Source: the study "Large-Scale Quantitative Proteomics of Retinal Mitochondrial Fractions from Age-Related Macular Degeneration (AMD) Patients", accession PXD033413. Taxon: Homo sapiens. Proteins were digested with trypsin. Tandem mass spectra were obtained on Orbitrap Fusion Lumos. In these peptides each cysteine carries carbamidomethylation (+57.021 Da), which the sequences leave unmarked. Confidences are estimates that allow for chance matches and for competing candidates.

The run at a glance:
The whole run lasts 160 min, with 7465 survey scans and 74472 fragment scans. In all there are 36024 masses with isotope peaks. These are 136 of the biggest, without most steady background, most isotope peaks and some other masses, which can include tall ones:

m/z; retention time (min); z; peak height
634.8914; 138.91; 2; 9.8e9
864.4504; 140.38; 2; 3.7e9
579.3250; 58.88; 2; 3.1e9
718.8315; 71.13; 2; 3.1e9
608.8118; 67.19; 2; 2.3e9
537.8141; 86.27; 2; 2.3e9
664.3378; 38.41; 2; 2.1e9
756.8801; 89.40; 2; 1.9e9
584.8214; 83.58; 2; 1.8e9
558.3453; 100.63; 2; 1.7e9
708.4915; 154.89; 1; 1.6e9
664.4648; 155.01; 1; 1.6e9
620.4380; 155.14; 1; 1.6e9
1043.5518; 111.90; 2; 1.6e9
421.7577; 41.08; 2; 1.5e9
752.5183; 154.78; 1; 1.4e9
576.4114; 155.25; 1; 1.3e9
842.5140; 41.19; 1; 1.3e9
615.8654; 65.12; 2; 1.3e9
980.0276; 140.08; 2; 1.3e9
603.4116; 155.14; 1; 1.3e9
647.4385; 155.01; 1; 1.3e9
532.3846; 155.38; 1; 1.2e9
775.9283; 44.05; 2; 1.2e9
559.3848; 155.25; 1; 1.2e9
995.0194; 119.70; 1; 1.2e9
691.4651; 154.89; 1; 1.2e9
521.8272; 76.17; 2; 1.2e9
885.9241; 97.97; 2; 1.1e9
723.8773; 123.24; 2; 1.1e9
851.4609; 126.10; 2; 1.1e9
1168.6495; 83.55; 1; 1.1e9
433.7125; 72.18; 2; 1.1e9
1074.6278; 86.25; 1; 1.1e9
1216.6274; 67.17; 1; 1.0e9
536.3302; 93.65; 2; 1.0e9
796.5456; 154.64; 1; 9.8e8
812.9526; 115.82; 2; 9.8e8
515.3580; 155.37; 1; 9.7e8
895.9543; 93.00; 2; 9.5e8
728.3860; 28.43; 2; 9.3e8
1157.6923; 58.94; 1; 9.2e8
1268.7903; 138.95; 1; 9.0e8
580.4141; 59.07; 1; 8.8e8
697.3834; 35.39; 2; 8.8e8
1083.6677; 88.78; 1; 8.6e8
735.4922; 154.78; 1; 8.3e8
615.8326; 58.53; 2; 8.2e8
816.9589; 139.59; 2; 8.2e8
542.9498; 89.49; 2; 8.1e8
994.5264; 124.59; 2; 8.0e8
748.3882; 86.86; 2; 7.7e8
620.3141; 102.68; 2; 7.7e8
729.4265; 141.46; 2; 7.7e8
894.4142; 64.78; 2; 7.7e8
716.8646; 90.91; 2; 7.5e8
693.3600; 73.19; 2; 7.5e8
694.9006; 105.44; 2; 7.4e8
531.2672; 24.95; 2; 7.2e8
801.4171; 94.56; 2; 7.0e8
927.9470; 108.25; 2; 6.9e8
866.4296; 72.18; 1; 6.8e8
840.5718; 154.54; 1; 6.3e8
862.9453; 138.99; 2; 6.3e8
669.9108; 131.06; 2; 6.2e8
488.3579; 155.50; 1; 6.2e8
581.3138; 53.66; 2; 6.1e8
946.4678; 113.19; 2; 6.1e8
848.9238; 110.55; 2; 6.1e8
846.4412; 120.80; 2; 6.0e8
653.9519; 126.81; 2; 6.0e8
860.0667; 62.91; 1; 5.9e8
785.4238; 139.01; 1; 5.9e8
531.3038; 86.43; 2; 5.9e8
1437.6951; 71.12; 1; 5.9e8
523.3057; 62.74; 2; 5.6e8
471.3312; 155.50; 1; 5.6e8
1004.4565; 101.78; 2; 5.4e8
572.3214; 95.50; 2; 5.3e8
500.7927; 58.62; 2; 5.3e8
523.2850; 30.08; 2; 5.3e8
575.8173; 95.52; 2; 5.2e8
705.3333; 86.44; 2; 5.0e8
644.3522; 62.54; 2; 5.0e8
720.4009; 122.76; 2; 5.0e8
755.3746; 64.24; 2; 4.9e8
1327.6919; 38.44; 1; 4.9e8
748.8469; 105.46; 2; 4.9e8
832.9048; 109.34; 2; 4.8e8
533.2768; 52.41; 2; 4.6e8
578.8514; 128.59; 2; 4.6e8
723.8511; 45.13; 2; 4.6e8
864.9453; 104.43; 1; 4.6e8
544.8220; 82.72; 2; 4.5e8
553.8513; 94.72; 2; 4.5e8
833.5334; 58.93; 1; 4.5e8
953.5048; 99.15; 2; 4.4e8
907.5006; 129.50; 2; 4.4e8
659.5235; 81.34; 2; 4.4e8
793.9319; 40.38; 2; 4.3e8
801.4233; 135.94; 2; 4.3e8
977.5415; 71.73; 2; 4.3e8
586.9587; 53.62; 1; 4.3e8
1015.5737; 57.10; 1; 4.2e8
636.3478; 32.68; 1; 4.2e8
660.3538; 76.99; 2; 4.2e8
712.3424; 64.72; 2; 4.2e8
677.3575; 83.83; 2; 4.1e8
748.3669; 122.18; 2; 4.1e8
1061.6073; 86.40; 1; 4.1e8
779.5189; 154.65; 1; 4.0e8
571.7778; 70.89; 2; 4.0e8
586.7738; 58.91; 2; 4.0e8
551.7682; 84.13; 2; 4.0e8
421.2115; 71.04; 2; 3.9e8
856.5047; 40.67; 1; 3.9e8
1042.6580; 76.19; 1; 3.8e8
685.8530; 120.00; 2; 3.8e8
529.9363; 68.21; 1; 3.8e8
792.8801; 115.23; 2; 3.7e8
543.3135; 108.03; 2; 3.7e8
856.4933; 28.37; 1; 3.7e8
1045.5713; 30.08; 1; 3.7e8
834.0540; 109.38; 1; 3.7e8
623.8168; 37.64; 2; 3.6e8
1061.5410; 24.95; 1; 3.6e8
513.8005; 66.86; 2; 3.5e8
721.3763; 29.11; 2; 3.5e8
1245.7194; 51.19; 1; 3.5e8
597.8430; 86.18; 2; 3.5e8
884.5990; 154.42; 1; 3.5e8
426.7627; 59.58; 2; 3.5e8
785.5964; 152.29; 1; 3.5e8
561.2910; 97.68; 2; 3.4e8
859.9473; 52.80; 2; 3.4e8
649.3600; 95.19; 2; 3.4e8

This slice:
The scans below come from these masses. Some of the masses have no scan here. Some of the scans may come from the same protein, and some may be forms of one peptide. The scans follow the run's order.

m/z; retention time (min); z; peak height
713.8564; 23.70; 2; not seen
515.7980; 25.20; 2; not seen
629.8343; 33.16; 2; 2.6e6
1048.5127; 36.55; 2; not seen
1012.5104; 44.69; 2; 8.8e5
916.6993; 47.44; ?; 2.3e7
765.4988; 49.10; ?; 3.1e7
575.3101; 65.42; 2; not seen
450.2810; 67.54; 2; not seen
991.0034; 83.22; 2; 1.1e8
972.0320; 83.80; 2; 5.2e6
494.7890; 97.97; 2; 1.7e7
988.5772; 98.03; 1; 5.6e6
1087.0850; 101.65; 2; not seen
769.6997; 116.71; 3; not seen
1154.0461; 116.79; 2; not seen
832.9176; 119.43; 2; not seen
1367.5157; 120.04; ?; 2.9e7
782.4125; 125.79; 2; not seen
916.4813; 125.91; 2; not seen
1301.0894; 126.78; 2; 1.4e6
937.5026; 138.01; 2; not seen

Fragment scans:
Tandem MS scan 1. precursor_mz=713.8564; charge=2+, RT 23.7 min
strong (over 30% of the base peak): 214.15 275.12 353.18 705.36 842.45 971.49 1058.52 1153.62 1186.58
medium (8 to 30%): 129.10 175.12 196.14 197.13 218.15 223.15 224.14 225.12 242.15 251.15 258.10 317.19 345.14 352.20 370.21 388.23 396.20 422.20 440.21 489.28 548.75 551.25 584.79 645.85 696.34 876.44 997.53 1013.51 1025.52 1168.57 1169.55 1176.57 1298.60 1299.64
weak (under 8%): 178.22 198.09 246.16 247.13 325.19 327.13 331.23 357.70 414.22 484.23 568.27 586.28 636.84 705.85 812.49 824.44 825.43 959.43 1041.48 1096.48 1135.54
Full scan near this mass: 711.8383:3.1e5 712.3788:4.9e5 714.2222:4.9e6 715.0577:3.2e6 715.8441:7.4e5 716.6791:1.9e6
Peptide: HLYHSSQNELAK
Confidence in the match: probable
Source protein: Golgin subfamily B member 1 (GOLGB1, Q14789)
Fragment ions: b2 251.15, y10 1176.57, y1-H2O 129.10, a2 223.15, y9 1013.51, b9++ 548.75, y2 218.15, b3-H2O 396.20, y8 876.44, b3 414.22, b9 1096.48, y3 331.23, b8++ 484.23
Likely co-fragmented peptide: QLQSEQPQTAAAR [z=2] - y1 175.12, b2 242.15, y2 246.16, y3 317.19, b3 370.21, y4 388.23, y5 489.28, b5 586.28, y8 842.45, y9 971.49, y10 1058.52, y11 1186.58

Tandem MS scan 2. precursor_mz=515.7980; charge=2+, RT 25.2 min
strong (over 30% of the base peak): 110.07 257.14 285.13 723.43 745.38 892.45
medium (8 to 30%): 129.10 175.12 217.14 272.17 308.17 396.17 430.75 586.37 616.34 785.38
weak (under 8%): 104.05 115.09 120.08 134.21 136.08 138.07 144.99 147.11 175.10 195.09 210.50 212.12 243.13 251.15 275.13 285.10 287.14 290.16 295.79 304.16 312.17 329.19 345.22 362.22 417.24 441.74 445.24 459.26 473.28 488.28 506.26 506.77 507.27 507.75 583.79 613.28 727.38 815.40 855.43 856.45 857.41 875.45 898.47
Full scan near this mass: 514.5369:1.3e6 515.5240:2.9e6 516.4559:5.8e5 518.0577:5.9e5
Peptide: LGHHLQGLR
Confidence in the match: secure
Source protein: Vacuolar protein sorting-associated protein 51 homolog (VPS51, Q9UID3)
Fragment ions: immonium H 110.07, y6 723.43, y1 175.12, y5 586.37, y7++ 430.75, b3 308.17, y4 473.28, y6++ 362.22, y8++ 459.26, b4 445.24, y3 345.22, b3-H2O 290.16
Likely co-fragmented peptide: HFEQAIER [z=2] - b2 285.13, y2 304.16, y4 488.28, b5 613.28, y5 616.34, y6 745.38, y7 892.45

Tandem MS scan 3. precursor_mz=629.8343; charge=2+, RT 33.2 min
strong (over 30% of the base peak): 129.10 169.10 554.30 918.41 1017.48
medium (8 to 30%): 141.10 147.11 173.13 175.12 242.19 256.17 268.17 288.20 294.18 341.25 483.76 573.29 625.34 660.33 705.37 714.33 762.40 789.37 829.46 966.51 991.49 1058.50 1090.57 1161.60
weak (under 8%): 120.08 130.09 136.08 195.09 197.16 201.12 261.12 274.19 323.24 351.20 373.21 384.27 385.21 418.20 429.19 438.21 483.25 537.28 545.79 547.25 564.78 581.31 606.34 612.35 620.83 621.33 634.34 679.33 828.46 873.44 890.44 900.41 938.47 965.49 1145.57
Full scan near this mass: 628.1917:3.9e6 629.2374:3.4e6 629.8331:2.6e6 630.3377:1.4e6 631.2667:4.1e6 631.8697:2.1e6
Peptide: IKVEELENER
Confidence in the match: secure
Source protein: Liprin-beta-2 (PPFIBP2, Q8ND30)
Fragment ions: y8 1017.48, y7 918.41, y9++ 573.29, b2 242.19, y6 789.37, y1 175.12, y5 660.33, b3 341.25, precursor-NH3++ 621.33, y4 547.25, precursor-H2O++ 620.83, y7-H2O 900.41, y3 418.20, y9 1145.57, y9-NH3++ 564.78, b3-H2O 323.24

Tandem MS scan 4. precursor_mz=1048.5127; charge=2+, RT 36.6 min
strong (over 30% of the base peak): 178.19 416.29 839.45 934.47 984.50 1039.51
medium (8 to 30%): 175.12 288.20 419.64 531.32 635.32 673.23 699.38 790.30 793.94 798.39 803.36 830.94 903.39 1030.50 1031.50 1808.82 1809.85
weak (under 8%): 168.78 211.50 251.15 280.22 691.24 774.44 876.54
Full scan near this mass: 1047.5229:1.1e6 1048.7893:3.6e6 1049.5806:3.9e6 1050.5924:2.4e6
Peptide: unassigned

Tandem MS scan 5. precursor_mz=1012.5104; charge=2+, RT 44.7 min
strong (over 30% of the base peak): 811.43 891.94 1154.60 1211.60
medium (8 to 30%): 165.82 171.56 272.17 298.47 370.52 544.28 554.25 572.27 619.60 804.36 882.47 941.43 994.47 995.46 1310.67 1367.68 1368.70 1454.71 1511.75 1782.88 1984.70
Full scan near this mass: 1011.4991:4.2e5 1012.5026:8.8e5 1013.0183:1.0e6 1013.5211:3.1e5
Peptide: AAVPSSGSGVGGGGTAGPGTGGLPR
Confidence in the match: probable
Source protein: Mitochondrial import receptor subunit TOM70 (TOMM70, O94826)
Fragment ions: y15 1211.60, y22++ 891.94, y9 811.43, y14 1154.60, y2 272.17, y19 1511.75, y22 1782.88, y17 isotope 1368.70, y16 1310.67, y17 1367.68, y10 882.47, y18 1454.71

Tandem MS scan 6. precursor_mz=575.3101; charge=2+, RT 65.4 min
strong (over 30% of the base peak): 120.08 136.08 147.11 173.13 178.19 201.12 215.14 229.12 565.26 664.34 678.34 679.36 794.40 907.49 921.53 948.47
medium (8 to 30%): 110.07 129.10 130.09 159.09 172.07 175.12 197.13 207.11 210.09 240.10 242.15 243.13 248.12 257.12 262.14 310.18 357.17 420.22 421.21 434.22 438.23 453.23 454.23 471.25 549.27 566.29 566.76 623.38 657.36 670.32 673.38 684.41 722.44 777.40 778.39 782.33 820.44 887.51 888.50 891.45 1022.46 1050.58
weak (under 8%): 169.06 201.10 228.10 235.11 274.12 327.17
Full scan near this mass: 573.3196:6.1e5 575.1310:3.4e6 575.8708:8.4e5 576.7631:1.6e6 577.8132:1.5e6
Peptide: EIIDLQQYK
Confidence in the match: secure
Source protein: Guanine nucleotide exchange factor VAV3 (VAV3, Q9UKW4)
Fragment ions: a2 215.14, y6 794.40, y7 907.49, immonium Y 136.08, y1 147.11, y1-H2O 129.10, b2 243.13, y3-H2O 420.22, y3-NH3 421.21, y4-NH3 549.27, y2 310.18, y4 566.29, y1-NH3 130.09, b4-H2O 453.23, y3 438.23
Likely co-fragmented peptide: SLGNVIMVCR [z=2] - y1 175.12, b2 201.12, y3 434.22, b5 471.25, y4 565.26, y5 678.34, y7 891.45, y8 948.47

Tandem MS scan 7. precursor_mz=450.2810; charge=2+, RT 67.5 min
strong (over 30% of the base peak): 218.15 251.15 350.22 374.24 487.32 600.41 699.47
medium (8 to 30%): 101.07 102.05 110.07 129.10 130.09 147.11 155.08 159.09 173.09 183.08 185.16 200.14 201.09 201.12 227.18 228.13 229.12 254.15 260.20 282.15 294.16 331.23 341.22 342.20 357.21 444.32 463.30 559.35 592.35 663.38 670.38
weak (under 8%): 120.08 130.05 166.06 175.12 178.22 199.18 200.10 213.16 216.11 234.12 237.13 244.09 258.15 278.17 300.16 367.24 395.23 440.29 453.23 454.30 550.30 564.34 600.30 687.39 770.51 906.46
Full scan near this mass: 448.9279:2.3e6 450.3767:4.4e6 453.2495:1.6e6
Peptide: EAVLLNLK
Confidence in the match: secure
Source protein: Large ribosomal subunit protein mL44 (MRPL44, Q9H9J2)
Fragment ions: y5 600.41, y4 487.32, y3 374.24, y6 699.47, y1 147.11, a2 173.09, b2 201.09, internal-LLN 341.22, y1-H2O 129.10, b2-H2O 183.08, y2 260.20, a1 102.05, internal-VL-CO 185.16, internal-LN 228.13, y1-NH3 130.09, internal-LN-CO 200.14, y3-NH3 357.21, internal-LL 227.18, b3-H2O 282.15, internal-LL-CO 199.18, internal-VL 213.16, internal-LLNL 454.30, b4-H2O 395.23, b3 300.16, internal-VLLN 440.29, y7 770.51

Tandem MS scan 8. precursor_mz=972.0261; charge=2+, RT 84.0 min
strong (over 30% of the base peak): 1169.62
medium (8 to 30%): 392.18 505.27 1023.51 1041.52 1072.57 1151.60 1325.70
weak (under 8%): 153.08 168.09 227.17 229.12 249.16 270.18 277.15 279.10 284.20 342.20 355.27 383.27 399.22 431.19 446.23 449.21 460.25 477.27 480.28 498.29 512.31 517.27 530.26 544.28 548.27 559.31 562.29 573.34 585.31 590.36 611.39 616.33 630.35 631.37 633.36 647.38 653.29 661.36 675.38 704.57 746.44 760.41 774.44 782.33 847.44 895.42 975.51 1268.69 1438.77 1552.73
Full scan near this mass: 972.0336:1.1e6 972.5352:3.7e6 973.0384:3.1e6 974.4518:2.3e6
Peptide: LYDILGVPPGASENELKK
Confidence in the match: secure
Source protein: DnaJ homolog subfamily A member 2 (DNAJA2, O60884)
Fragment ions: y11 1169.62, b3 392.18, y13 1325.70, y11-H2O 1151.60, y10 1072.57, b4 505.27, y9 975.51, y11++ 585.31, internal-LGV 270.18, y14 1438.77, internal-DILG 399.22, a4 477.27, a2 249.16, b6 675.38, b2 277.15, b7 774.44, a7 746.44, y12 1268.69, internal-ILGV 383.27, internal-ILG 284.20, a6 647.38, y7 847.44, y5 631.37, internal-DI 229.12, internal-YD 279.10, internal-IL 227.17, internal-DIL 342.20, y6 760.41

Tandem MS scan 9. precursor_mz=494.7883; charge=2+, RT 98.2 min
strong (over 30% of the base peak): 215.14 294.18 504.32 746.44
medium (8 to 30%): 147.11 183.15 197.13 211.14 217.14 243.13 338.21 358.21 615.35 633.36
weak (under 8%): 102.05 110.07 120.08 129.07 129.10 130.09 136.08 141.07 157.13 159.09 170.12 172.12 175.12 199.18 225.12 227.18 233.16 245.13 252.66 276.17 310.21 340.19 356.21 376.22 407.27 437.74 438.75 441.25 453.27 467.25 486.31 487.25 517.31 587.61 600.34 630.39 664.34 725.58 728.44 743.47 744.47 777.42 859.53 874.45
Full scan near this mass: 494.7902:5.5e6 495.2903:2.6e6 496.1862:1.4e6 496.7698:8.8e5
Peptide: ELLEPLFK
Confidence in the match: secure
Source protein: Endoplasmic reticulum lectin 1 (ERLEC1, Q96DZ1)
Fragment ions: y4 504.32, a2 215.14, y2 294.18, y6 746.44, b2 243.13, y5-H2O 615.35, y5 633.36, internal-PL 211.14, internal-PLF 358.21, b3-H2O 338.21, y1 147.11, internal-PL-CO 183.15, b2-H2O 225.12, y1-H2O 129.10, y3 407.27, a1 102.05, internal-LEP 340.19, y2-H2O 276.17, immonium F 120.08, internal-LLEP 453.27, y1-NH3 130.09, internal-LL-CO 199.18, y4++ 252.66, y6-H2O 728.44, y7 859.53, b3 356.21, y4-H2O 486.31, internal-LL 227.18, b4-H2O 467.25

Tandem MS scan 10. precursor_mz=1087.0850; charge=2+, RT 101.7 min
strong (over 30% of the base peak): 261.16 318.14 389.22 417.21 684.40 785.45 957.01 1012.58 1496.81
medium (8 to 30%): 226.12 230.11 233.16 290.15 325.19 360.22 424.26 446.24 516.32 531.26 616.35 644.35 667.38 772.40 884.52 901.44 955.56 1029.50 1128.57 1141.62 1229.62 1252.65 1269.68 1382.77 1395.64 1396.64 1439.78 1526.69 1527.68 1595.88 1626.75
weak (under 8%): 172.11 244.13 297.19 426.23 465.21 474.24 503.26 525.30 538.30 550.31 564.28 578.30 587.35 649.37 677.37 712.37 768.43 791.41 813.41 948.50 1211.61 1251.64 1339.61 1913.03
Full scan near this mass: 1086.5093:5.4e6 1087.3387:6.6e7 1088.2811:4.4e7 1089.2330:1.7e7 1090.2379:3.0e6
Peptide: FLPGYVGGIQEGAVTPAGVVNK
Confidence in the match: secure
Source protein: 7-dehydrocholesterol reductase (DHCR7, Q9UBM7)
Fragment ions: y7 684.40, internal-PGY 318.14, y16 1496.81, y8 785.45, y20++ 957.01, y11 1012.58, internal-PGYV 417.21, y3 360.22, y13 1269.68, y13-NH3 1252.65, y12 1141.62, y5 516.32, y9 884.52, a2 233.16, internal-PGYVGG 531.26, internal-PAGV 325.19, y17 1595.88, internal-PAG 226.12, internal-PAGVV 424.26, y15 1439.78, y14 1382.77, y7-NH3 667.38, y10 955.56, y20-NH3++ 948.50, b6 677.37, internal-PGYVG 474.24, a6 649.37, b8 791.41, b5 578.30, y2-NH3 244.13, b20 1913.03, a5 550.31, y6 587.35, y8-NH3 768.43, internal-PAGVVN 538.30

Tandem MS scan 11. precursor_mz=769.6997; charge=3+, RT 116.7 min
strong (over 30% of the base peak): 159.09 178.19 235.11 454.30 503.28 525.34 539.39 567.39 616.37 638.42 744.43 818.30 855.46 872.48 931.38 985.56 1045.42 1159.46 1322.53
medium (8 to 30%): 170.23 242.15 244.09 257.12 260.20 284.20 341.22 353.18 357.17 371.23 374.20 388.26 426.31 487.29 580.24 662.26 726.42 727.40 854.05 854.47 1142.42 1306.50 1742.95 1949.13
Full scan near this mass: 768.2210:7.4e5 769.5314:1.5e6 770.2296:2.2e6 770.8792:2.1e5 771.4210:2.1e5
Peptide: DFSSHDEINNYLQQIDQLK
Confidence in the match: secure
Source protein: Golgin subfamily B member 1 (GOLGB1, Q14789)
Fragment ions: b10 1159.46, y8 985.56, y7 872.48, y7-NH3 855.46, y6 744.43, b9 1045.42, y4 503.28, b8 931.38, y5 616.37, b7 818.30, b11 1322.53, a2 235.11, y6-NH3 727.40, internal-LQ 242.15, y6-H2O 726.42, y7-H2O 854.47, b10-NH3 1142.42, y3 388.26, b10++ 580.24, y3-NH3 371.23, internal-EIN 357.17, y2 260.20

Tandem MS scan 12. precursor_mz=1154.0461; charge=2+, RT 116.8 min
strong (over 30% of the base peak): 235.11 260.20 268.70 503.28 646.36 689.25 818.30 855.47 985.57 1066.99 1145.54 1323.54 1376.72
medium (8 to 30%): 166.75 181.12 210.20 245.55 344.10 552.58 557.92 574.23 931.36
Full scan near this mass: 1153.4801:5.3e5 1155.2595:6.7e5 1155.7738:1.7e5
Same neutral mass as scan 11, at another charge and at about the same time. Shared peaks include scan 11's b7, b8, y2, y4 and y8.
Peptide: DFSSHDEINNYLQQIDQLK
Confidence in the match: probable
Source protein: Golgin subfamily B member 1 (GOLGB1, Q14789)
Fragment ions: b7 818.30, y4 503.28, b6 689.25, precursor-NH3++ 1145.54, y8 985.57, y7-NH3 855.47, y11 1376.72, a2 235.11, y2 260.20, b8 931.36, b5 574.23

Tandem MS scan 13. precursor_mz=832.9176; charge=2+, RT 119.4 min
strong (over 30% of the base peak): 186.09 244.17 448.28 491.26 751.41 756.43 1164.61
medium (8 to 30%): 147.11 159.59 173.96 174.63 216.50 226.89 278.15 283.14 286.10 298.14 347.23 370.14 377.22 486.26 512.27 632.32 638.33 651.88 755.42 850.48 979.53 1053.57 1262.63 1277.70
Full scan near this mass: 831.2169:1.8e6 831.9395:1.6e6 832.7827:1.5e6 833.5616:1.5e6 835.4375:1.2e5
Peptide: GQDSLGQEVLFNVMK
Confidence in the match: secure
Source protein: EVI5-like protein (EVI5L, Q96CN4)
Fragment ions: y10 1164.61, y4 491.26, y6 751.41, b2 186.09, y5 638.33, y8 979.53, y11 1277.70, y2 278.15, y1 147.11, y7 850.48, y3 377.22, b4-H2O 370.14

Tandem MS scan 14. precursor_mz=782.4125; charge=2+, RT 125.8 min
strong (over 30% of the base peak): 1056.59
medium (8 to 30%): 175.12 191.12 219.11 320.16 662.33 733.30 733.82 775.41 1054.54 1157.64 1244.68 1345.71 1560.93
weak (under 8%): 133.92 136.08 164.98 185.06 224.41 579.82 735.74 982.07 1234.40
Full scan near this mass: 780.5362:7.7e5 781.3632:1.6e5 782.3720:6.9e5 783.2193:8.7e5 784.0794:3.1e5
Peptide: AFTSTPALLGLMADR
Confidence in the match: secure
Source protein: Ral guanine nucleotide dissociation stimulator-like 2 (RGL2, O15211)
Fragment ions: y10 1056.59, a2 191.12, b2 219.11, y7 775.41, b3 320.16, y6 662.33, y11 1157.64, y12 1244.68, y13 1345.71, y1 175.12

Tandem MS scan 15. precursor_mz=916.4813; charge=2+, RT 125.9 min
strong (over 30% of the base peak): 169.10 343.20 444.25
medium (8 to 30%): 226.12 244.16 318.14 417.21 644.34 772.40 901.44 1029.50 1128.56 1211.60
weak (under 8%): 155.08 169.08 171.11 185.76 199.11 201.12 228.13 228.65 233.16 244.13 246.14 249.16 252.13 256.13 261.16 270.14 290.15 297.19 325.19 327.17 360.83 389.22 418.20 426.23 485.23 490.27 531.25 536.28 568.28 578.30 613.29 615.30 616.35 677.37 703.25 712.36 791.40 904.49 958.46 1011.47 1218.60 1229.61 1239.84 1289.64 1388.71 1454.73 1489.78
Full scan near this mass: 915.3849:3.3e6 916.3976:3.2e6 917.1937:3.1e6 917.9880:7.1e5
Against scan 10, the neutral mass is about 341.21 Da lighter. The peaks in common include scan 10's b5, b6 and b8. Moved by the same mass: scan 10's y6 to 246.14 (y3 here), y7 to 343.20 (y4 here), y8 to 444.25 (y5 here).
Peptide: FLPGYVGGIQEGAVTPAGV
Confidence in the match: secure
Source protein: 7-dehydrocholesterol reductase (DHCR7, Q9UBM7)
Fragment ions: y4 343.20, internal-PA 169.10, y5 444.25, internal-PAG 226.12, internal-PGYV 417.21, internal-PGY 318.14, y3 246.14, internal-TPA 270.14, b13 1289.64, b15 1489.78, internal-TP 199.11, b9 904.49, a2 233.16, b6 677.37, internal-PGYVGG 531.25, internal-GI 171.11, internal-PG 155.08, b12 1218.60, b8 791.40, b14 1388.71, y5-H2O 426.23, b2 261.16, y4-H2O 325.19, internal-VT 201.12, internal-TPAG 327.17, b5 578.30, internal-TPA-H2O 252.13, y3-H2O 228.13

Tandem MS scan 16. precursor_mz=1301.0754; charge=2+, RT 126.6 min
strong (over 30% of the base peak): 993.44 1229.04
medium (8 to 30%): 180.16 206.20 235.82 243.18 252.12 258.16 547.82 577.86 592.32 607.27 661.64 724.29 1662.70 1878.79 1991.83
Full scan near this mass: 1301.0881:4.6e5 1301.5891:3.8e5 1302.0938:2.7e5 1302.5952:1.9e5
Peptide: GSPPASILSEDEFYDALSDSESER
Confidence in the match: probable
Source protein: Oxysterol-binding protein-related protein 1 (OSBPL1A, Q9BXW6)
Fragment ions: y22++ 1229.04, y9 993.44, y5 607.27, y17 1991.83, b7-H2O 592.32, y16 1878.79, y14 1662.70

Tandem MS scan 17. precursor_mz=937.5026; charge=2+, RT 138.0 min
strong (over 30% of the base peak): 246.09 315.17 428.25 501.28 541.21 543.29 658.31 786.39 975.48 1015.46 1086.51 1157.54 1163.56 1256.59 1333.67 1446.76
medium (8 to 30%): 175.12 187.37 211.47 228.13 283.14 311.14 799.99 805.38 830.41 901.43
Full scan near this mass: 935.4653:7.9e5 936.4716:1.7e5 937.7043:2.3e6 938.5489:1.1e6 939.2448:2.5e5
Peptide: NSLLIGLSTGLFDANNPK
Confidence in the match: probable
Source protein: Serine/threonine-protein kinase Nek1 (NEK1, Q96PY6)
Fragment ions: b3 315.17, y13 1333.67, y11 1163.56, y14 1446.76, b4 428.25, y9 975.48, y5 543.29, y6 658.31, y7 805.38, y8-NH3 901.43

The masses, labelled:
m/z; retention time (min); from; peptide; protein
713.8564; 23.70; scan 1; HLYHSSQNELAK; GOLGB1
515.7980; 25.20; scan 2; LGHHLQGLR; VPS51
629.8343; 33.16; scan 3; IKVEELENER; PPFIBP2
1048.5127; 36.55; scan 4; not assigned; -
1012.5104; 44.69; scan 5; AAVPSSGSGVGGGGTAGPGTGGLPR; TOMM70
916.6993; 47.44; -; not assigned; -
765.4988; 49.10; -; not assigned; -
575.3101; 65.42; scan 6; EIIDLQQYK; VAV3
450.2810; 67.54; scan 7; EAVLLNLK; MRPL44
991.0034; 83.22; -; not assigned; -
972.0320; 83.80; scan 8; LYDILGVPPGASENELKK; DNAJA2
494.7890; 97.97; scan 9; ELLEPLFK; ERLEC1
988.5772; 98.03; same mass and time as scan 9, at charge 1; ELLEPLFK; ERLEC1
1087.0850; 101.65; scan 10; FLPGYVGGIQEGAVTPAGVVNK; DHCR7
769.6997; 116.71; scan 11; DFSSHDEINNYLQQIDQLK; GOLGB1
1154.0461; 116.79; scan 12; DFSSHDEINNYLQQIDQLK; GOLGB1
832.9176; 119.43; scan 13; GQDSLGQEVLFNVMK; EVI5L
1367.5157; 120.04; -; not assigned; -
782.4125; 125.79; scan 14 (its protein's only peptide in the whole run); AFTSTPALLGLMADR; RGL2 (rests on one peptide)
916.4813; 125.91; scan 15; FLPGYVGGIQEGAVTPAGV; DHCR7
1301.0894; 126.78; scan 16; GSPPASILSEDEFYDALSDSESER; OSBPL1A
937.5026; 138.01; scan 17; NSLLIGLSTGLFDANNPK; NEK1

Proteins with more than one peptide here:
- Scans 1, 11 and 12: 2 peptides of Golgin subfamily B member 1 (GOLGB1, Q14789). These scans cover residues 1828-1846 and 2298-2309 of its 3259 residues.
- Scans 10 and 15: 2 peptides of 7-dehydrocholesterol reductase (DHCR7, Q9UBM7). These scans cover residues 121-142 of its 475 residues.